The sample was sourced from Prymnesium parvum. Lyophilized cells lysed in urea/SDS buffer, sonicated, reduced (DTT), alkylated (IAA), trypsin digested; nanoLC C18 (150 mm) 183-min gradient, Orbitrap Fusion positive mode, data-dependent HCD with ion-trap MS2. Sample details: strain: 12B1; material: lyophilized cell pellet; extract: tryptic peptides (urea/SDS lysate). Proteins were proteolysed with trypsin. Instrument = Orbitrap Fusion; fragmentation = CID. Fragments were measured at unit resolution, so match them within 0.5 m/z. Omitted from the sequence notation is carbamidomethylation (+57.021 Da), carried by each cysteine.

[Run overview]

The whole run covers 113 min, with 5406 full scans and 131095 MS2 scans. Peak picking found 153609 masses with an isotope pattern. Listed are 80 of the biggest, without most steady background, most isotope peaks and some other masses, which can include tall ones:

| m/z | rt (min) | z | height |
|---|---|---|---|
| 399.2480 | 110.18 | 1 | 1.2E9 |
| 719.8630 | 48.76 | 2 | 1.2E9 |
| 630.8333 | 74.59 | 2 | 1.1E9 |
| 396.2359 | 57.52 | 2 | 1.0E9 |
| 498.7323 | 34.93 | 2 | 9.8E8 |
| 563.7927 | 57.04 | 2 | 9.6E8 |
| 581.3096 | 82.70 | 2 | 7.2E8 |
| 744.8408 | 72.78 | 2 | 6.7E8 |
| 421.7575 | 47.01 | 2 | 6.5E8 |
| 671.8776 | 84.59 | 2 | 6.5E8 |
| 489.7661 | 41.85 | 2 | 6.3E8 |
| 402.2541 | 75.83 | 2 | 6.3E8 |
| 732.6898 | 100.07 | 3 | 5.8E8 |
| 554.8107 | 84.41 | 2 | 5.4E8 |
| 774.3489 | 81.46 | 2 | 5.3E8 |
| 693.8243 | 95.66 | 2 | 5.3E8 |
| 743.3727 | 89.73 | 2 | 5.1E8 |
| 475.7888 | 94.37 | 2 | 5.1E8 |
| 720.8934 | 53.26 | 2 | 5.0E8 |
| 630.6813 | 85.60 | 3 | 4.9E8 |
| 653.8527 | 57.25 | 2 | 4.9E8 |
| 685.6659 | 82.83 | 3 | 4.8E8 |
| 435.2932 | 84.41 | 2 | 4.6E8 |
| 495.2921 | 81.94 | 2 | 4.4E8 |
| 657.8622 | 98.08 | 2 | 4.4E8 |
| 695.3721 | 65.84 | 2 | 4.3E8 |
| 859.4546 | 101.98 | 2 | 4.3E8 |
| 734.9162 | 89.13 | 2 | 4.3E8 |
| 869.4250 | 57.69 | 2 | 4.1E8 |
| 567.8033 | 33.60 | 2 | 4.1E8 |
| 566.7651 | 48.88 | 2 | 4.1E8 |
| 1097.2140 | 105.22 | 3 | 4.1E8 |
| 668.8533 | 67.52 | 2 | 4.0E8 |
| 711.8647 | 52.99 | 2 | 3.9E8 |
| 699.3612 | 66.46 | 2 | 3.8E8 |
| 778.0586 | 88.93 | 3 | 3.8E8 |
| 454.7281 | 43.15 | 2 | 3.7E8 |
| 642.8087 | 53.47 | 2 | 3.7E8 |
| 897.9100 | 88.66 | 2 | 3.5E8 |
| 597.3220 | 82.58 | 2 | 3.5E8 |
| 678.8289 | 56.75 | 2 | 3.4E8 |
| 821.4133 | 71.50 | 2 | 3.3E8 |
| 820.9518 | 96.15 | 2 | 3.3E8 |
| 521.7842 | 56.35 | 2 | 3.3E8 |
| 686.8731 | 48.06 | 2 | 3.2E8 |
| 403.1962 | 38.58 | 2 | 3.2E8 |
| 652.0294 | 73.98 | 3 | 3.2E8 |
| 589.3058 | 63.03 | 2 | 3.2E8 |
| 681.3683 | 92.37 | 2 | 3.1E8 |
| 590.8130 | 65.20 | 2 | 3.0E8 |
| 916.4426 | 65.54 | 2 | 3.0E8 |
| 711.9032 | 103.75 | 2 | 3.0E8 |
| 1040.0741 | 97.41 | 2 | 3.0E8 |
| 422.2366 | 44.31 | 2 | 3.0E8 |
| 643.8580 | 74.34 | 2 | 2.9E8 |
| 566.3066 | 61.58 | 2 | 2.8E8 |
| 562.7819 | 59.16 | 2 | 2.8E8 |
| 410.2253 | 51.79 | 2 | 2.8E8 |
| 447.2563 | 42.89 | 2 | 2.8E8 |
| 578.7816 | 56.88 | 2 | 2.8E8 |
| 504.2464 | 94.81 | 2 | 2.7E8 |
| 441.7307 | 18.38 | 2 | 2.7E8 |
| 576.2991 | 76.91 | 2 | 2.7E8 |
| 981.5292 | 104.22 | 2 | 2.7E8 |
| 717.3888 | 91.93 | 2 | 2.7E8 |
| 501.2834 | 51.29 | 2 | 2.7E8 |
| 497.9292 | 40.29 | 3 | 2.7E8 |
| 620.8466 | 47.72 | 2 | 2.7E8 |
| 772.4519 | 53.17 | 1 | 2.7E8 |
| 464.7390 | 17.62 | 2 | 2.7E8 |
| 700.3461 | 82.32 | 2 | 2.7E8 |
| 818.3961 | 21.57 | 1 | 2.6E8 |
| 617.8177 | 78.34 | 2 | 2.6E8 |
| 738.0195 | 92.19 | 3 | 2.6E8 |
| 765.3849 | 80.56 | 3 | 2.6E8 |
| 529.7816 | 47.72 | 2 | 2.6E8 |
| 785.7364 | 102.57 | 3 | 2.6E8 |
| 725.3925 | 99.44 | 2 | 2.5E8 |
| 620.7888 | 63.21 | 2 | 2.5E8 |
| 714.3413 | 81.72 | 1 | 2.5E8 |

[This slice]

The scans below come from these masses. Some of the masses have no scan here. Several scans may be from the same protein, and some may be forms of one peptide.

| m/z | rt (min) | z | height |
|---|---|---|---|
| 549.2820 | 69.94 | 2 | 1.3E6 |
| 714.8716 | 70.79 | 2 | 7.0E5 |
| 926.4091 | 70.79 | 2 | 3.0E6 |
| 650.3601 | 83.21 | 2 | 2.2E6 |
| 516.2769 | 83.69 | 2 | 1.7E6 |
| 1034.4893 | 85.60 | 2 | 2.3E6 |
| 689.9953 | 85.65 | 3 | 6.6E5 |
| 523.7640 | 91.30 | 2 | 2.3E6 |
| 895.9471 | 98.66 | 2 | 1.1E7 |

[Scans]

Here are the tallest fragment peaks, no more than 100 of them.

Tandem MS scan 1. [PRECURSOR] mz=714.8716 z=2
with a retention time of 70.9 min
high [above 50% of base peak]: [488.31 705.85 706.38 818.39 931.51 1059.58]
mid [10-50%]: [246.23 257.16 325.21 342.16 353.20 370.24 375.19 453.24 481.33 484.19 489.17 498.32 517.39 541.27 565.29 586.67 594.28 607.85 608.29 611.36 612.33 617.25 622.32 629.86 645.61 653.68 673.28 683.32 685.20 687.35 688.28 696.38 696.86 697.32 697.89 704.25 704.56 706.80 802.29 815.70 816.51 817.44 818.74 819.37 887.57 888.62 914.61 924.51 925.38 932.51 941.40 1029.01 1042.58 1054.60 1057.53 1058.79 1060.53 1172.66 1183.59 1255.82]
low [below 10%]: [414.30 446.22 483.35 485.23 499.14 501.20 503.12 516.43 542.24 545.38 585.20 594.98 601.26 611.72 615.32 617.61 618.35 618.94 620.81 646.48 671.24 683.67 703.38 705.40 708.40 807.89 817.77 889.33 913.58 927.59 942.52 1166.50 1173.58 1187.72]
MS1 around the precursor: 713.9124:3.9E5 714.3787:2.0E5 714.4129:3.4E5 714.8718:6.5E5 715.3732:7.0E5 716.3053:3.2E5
Suggested sequence: ANALQLNSELEAR, 0.99
Ion assignments: y2 at 246.23 | y3 at 375.19 | y4 at 488.31 | y5 at 617.25 | y6 at 704.25 | y7 at 818.39 | y8 at 931.51 | y9 at 1059.58 | y10 at 1172.66 | y11++ at 622.32 | b3 at 257.16 | b4 at 370.24 | b5 at 498.32 | b6 at 611.36 | b9 at 941.40 | b10 at 1054.60 | b11 at 1183.59 | y6-NH3 at 687.35 | y9-NH3 at 1042.58 | b4-NH3 at 353.20 | b5-NH3 at 481.33 | b7-NH3 at 708.40 | b9-NH3 at 924.51 | a4 at 342.16 | p-H2O++ at 705.85 | y4 M+1 at 489.17 | b5 M+1 at 499.14 | y8 M+1 at 932.51 | b9 M+1 at 942.52 | y9 M+1 at 1060.53 | y10 M+1 at 1173.58

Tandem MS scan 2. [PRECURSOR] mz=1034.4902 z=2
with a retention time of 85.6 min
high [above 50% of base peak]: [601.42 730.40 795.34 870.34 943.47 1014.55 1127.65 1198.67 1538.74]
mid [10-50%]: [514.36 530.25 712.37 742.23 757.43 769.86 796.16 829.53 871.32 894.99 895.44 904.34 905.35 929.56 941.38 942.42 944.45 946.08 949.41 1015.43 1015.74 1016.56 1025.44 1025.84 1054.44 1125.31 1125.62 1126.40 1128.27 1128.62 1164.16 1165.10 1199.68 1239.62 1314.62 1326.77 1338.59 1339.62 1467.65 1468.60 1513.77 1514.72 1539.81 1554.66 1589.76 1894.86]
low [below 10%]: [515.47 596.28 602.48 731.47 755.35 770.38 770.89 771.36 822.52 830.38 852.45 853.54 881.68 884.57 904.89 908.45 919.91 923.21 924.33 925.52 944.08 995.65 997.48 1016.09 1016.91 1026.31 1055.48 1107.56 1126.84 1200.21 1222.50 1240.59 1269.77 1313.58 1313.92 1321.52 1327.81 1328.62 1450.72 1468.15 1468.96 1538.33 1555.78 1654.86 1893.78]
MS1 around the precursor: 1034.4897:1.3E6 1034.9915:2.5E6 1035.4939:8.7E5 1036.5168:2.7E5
Suggested sequence: VADEDPDGAALANVESPLER, 0.99
Ion assignments: y4 at 514.36 | y5 at 601.42 | y6 at 730.40 | y7 at 829.53 | y8 at 943.47 | y9 at 1014.55 | y10 at 1127.65 | y11 at 1198.67 | y12 at 1269.77 | y13 at 1326.77 | y15 at 1538.74 | y15++ at 769.86 | y18++ at 949.41 | b5 at 530.25 | b7 at 742.23 | b9 at 870.34 | b10 at 941.38 | b11 at 1054.44 | b12 at 1125.62 | b13 at 1239.62 | b14 at 1338.59 | b15 at 1467.65 | b16 at 1554.66 | b19 at 1893.78 | y9-NH3 at 997.48 | b9-H2O at 852.45 | b12-H2O at 1107.56 | b13-NH3 at 1222.50 | b14-NH3 at 1321.52 | b15-NH3 at 1450.72 | a8 at 771.36 | y6-H2O or y14-H2O++ at 712.37 | p-H2O++ at 1025.84 | y4 M+1 at 515.47 | y5 M+1 at 602.48 | y6 M+1 at 731.47 | y7 M+1 at 830.38 | b9-H2O M+1 at 853.54 | b9 M+1 at 871.32 | b10 M+1 at 942.42 | y9 M+1 at 1015.43 | b11 M+1 at 1055.48 | y11 M+1 at 1199.68 | b13 M+1 at 1240.59 | y13 M+1 at 1327.81 | b14 M+1 at 1339.62 | y15 M+1 at 1539.81 | b16 M+1 at 1555.78

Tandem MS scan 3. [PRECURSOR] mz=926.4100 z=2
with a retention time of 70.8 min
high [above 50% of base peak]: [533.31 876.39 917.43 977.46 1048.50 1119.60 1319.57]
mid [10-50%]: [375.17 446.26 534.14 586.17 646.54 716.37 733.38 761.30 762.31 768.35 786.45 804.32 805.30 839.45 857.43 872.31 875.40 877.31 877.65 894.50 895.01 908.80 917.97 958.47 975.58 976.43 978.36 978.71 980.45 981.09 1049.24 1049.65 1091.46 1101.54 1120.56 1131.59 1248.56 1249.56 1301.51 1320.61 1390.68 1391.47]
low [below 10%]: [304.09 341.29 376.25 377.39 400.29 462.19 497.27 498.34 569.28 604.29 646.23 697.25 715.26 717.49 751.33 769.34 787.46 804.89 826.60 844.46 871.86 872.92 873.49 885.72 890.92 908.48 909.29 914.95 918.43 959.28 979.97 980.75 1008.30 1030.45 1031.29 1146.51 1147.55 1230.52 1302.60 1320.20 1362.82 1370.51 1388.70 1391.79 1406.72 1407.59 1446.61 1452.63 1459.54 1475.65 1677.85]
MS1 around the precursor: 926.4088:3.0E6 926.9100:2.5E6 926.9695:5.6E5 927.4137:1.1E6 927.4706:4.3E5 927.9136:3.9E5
Suggested sequence: SSSAEAAEAATDDLSAAER, 0.99
Ion assignments: y2 at 304.09 | y3 at 375.17 | y4 at 446.26 | y5 at 533.31 | y6 at 646.23 | y7 at 761.30 | y8 at 876.39 | y9 at 977.46 | y10 at 1048.50 | y11 at 1119.60 | y12 at 1248.56 | y13 at 1319.57 | y14 at 1390.68 | y17++ at 839.45 | b5 at 462.19 | b7 at 604.29 | b8 at 733.38 | b9 at 804.32 | b10 at 875.40 | b11 at 976.43 | b12 at 1091.46 | b15 at 1406.72 | y10-H2O at 1030.45 | y11-H2O at 1101.54 | y15-H2O++ at 751.33 | b7-H2O at 586.17 | b8-H2O at 715.26 | b10-H2O at 857.43 | b11-H2O at 958.47 | b14-H2O at 1301.51 | b15-H2O at 1388.70 | b16-H2O at 1459.54 | p-H2O++ at 917.43 | y3 M+1 at 376.25 | y5 M+1 at 534.14 | y7 M+1 at 762.31 | y8 M+1 at 877.31 | b11-H2O M+1 at 959.28 | y9 M+1 at 978.36 | y11 M+1 at 1120.56 | y12 M+1 at 1249.56 | b15 M+1 at 1407.59

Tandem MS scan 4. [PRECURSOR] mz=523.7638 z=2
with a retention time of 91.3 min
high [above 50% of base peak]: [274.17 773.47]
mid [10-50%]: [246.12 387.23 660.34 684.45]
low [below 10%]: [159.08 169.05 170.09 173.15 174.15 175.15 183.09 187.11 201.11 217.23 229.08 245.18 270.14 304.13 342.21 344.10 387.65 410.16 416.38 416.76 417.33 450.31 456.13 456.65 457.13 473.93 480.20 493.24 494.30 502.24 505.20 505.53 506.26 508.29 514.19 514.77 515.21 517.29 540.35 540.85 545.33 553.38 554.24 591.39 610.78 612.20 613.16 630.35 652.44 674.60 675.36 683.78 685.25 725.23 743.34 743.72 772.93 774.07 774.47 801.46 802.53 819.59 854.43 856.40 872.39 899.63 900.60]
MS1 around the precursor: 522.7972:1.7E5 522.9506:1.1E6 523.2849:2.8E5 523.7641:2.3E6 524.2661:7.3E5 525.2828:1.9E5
Suggested sequence: SWLDQLER, 0.99
Ion assignments: y1 at 175.15 | y2 at 304.13 | y3 at 417.33 | y4 at 545.33 | y5 at 660.34 | y6 at 773.47 | b2 at 274.17 | b3 at 387.23 | b4 at 502.24 | b5 at 630.35 | b6 at 743.34 | b7 at 872.39 | a2 at 246.12 | p-H2O++ at 514.77

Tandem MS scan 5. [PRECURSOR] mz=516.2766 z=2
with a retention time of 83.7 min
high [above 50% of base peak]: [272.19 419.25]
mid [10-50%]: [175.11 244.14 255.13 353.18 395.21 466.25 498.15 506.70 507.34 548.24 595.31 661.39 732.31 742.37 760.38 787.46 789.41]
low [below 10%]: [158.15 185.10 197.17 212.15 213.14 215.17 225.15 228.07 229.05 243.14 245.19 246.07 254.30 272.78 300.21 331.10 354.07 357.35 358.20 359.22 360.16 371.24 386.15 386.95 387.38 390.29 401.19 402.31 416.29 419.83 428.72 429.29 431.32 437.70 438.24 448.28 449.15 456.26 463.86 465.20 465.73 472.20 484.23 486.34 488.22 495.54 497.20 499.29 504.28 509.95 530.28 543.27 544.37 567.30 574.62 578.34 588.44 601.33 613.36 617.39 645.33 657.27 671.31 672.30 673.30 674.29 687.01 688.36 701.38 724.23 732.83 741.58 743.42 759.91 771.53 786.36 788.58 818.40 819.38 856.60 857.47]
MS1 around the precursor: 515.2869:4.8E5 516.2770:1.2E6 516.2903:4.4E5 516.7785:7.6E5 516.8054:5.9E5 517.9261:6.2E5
Suggested sequence: ELQLEFPR, 0.99
Ion assignments: y1 at 175.11 | y2 at 272.19 | y3 at 419.25 | y4 at 548.24 | y5 at 661.39 | y6 at 789.41 | y6++ at 395.21 | b2 at 243.14 | b3 at 371.24 | b4 at 484.23 | b5 at 613.36 | b6 at 760.38 | y1-NH3 at 158.15 | y2-NH3 at 255.13 | b2-H2O at 225.15 | b3-H2O at 353.18 | b4-H2O at 466.25 | b5-H2O at 595.31 | b6-H2O at 742.37 | a2 at 215.17 | a4 at 456.26 | p-H2O++ at 507.34 | b3-H2O M+1 at 354.07

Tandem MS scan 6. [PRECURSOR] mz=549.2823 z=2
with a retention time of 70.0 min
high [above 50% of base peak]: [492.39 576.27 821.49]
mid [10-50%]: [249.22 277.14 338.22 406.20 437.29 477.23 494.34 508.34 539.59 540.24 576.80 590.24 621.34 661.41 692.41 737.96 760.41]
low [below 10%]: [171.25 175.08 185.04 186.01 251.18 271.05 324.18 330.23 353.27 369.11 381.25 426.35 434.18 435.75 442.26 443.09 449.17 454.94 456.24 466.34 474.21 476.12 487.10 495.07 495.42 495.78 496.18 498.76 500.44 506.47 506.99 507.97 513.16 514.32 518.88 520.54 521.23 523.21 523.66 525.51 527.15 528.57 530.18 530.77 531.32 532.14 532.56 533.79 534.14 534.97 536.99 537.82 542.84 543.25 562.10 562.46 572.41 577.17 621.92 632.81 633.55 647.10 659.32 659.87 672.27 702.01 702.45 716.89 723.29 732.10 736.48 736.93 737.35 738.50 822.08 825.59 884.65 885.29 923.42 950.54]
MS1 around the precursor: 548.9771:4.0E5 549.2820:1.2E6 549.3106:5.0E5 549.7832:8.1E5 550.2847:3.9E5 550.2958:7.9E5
Suggested sequence: FEEALAVYR, 0.99
Ion assignments: y1 at 175.08 | y2 at 338.22 | y3 at 437.29 | y4 at 508.34 | y5 at 621.34 | y6 at 692.41 | y7 at 821.49 | y8 at 950.54 | b2 at 277.14 | b3 at 406.20 | b4 at 477.23 | b5 at 590.24 | b6 at 661.41 | b7 at 760.41 | b8 at 923.42 | a2 at 249.22 | p-H2O++ at 540.24

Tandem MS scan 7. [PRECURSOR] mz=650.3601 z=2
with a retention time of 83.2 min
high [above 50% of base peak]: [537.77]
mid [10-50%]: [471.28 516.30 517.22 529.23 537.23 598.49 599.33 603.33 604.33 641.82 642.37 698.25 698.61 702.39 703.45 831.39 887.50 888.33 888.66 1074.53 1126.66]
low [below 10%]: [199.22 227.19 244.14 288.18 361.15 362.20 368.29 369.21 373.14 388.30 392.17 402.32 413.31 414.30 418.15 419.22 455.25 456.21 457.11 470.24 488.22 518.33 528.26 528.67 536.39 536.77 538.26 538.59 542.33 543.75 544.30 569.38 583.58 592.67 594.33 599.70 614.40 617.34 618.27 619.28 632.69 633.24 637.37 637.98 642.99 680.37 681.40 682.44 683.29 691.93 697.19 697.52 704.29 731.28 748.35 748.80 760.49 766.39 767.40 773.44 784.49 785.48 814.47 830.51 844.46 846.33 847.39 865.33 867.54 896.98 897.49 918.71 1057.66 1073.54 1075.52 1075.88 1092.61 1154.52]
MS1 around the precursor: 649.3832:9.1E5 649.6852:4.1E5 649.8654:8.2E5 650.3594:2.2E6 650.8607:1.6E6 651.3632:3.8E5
Suggested sequence: LLWGQVSNNIR, 0.99
Ion assignments: y2 at 288.18 | y3 at 402.32 | y4 at 516.30 | y5 at 603.33 | y6 at 702.39 | y7 at 830.51 | y8 at 887.50 | y9 at 1073.54 | y9++ at 537.77 | b2 at 227.19 | b3 at 413.31 | b4 at 470.24 | b5 at 598.49 | b6 at 697.52 | b7 at 784.49 | b6-NH3 at 680.37 | b7-H2O at 766.39 | b7-NH3 at 767.40 | a2 at 199.22 | b5 M+1 at 599.33 | b6-NH3 M+1 at 681.40 | b7 M+1 at 785.48 | y8 M+1 at 888.33

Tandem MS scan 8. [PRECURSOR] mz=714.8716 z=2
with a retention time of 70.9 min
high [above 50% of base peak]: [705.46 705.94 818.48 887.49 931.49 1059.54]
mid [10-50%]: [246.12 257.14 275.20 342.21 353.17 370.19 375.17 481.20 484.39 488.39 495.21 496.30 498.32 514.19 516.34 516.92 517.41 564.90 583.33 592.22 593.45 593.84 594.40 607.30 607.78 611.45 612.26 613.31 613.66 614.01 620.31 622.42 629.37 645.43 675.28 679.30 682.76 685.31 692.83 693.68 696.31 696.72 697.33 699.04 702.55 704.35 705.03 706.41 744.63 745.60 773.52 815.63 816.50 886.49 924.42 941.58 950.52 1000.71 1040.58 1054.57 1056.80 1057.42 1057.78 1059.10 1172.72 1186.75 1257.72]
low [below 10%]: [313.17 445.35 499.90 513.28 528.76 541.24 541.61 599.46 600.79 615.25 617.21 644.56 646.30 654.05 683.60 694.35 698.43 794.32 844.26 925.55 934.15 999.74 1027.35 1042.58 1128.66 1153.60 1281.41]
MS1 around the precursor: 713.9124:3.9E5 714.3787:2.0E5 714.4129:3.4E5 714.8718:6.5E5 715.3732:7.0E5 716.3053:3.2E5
Same precursor as scan 1 and at about the same time. Shared peaks include scan 1's y4, y5, y6, y7, y8, y9, y10 and y11++.
Suggested sequence: ANALQLNSELEAR, 0.99
Ion assignments: y2 at 246.12 | y3 at 375.17 | y4 at 488.39 | y5 at 617.21 | y6 at 704.35 | y7 at 818.48 | y8 at 931.49 | y9 at 1059.54 | y10 at 1172.72 | y11++ at 622.42 | b3 at 257.14 | b4 at 370.19 | b5 at 498.32 | b10 at 1054.57 | b4-NH3 at 353.17 | b5-NH3 at 481.20 | b9-NH3 at 924.42 | a4 at 342.21 | p-H2O++ at 705.94

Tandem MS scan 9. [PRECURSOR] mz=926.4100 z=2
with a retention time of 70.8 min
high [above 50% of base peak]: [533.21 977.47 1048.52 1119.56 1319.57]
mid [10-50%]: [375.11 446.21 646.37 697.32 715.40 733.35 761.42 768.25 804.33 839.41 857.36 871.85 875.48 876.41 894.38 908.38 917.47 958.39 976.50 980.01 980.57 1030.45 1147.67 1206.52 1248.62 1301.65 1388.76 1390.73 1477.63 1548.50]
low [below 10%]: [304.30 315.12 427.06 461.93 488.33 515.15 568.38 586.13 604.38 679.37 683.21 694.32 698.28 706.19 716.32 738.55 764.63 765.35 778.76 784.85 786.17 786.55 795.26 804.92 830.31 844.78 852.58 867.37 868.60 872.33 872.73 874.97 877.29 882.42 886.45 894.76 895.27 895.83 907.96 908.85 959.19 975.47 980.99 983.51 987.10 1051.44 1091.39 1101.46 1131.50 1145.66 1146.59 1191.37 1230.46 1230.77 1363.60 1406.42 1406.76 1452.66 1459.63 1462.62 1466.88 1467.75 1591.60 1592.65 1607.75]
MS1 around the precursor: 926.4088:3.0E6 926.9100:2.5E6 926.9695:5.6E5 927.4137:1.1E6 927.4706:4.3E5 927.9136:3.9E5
Same precursor as scan 3 and at about the same time. The peaks in common include scan 3's y8, y9, y10, y11, y12, y13, y14 and y17++.
Suggested sequence: SSSAEAAEAATDDLSAAER, 0.99
Ion assignments: y2 at 304.30 | y3 at 375.11 | y4 at 446.21 | y6 at 646.37 | y7 at 761.42 | y8 at 876.41 | y9 at 977.47 | y10 at 1048.52 | y11 at 1119.56 | y12 at 1248.62 | y13 at 1319.57 | y14 at 1390.73 | y17++ at 839.41 | b7 at 604.38 | b8 at 733.35 | b9 at 804.33 | b10 at 875.48 | b11 at 976.50 | b12 at 1091.39 | b13 at 1206.52 | b16 at 1477.63 | y10-H2O at 1030.45 | y11-H2O at 1101.46 | b4-H2O at 315.12 | b8-H2O at 715.40 | b10-H2O at 857.36 | b11-H2O at 958.39 | b16-H2O at 1459.63 | b6 or y5 at 533.21 | y13-H2O or b14-H2O at 1301.65 | p-H2O++ at 917.47 | y8 M+1 at 877.29 | b11-H2O M+1 at 959.19

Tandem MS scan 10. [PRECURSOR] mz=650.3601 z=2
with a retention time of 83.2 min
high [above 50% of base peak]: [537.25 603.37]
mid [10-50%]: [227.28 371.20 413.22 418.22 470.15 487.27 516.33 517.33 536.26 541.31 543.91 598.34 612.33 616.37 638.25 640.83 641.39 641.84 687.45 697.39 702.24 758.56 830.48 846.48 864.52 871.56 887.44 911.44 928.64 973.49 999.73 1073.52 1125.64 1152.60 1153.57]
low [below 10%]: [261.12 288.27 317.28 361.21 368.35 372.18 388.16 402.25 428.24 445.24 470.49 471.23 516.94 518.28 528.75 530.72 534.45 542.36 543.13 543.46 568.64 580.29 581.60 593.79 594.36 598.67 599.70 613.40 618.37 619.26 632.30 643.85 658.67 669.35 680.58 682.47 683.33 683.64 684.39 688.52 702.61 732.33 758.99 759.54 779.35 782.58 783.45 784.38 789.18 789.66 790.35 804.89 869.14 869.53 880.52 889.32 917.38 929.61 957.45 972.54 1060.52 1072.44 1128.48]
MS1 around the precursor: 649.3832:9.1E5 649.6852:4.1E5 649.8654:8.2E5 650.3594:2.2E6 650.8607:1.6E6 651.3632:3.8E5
The same precursor as scan 7 and at about the same time. Recurring here: that scan's y2, y3, y4, y5, y6, y7, y8 and y9.
Suggested sequence: LLWGQVSNNIR, 0.99
Ion assignments: y2 at 288.27 | y3 at 402.25 | y4 at 516.33 | y5 at 603.37 | y6 at 702.24 | y7 at 830.48 | y8 at 887.44 | y9 at 1073.52 | y9++ at 537.25 | y10++ at 593.79 | b2 at 227.28 | b3 at 413.22 | b4 at 470.15 | b5 at 598.34 | b6 at 697.39 | b7 at 784.38 | b10 at 1125.64 | y6-H2O at 684.39 | y8-H2O at 869.53 | b5-H2O at 580.29 | b8-H2O at 880.52 | a6 at 669.35 | p-H2O++ at 641.39

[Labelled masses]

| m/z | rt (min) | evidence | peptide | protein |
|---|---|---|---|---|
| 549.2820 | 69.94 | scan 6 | FEEALAVYR | Uncharacterized protein (A0AB34JS46) |
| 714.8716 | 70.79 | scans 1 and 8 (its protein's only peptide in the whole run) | ANALQLNSELEAR | Uncharacterized protein (A0AB34JWX0) (rests on one peptide) |
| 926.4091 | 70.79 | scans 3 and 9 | SSSAEAAEAATDDLSAAER | Uncharacterized protein (A0AB34JS46) |
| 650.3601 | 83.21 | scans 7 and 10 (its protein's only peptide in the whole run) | LLWGQVSNNIR | Bestrophin homolog (A0AB34IXU5) (rests on one peptide) |
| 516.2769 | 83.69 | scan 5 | ELQLEFPR | Uncharacterized protein (A0AB34JS46) |
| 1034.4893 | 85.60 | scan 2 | VADEDPDGAALANVESPLER | Uncharacterized protein (A0AB34JS46) |
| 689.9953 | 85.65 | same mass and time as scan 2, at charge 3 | VADEDPDGAALANVESPLER | Uncharacterized protein (A0AB34JS46) |
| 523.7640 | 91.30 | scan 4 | SWLDQLER | Uncharacterized protein (A0AB34JS46) |
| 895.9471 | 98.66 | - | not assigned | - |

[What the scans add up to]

- Scans 2, 3, 4, 5, 6 and 9: 5 peptides of Uncharacterized protein (AB1Y20_019889, A0AB34JS46). These scans cover residues 244-252, 302-309, 369-376, 592-610 and 653-672 of its 856 residues.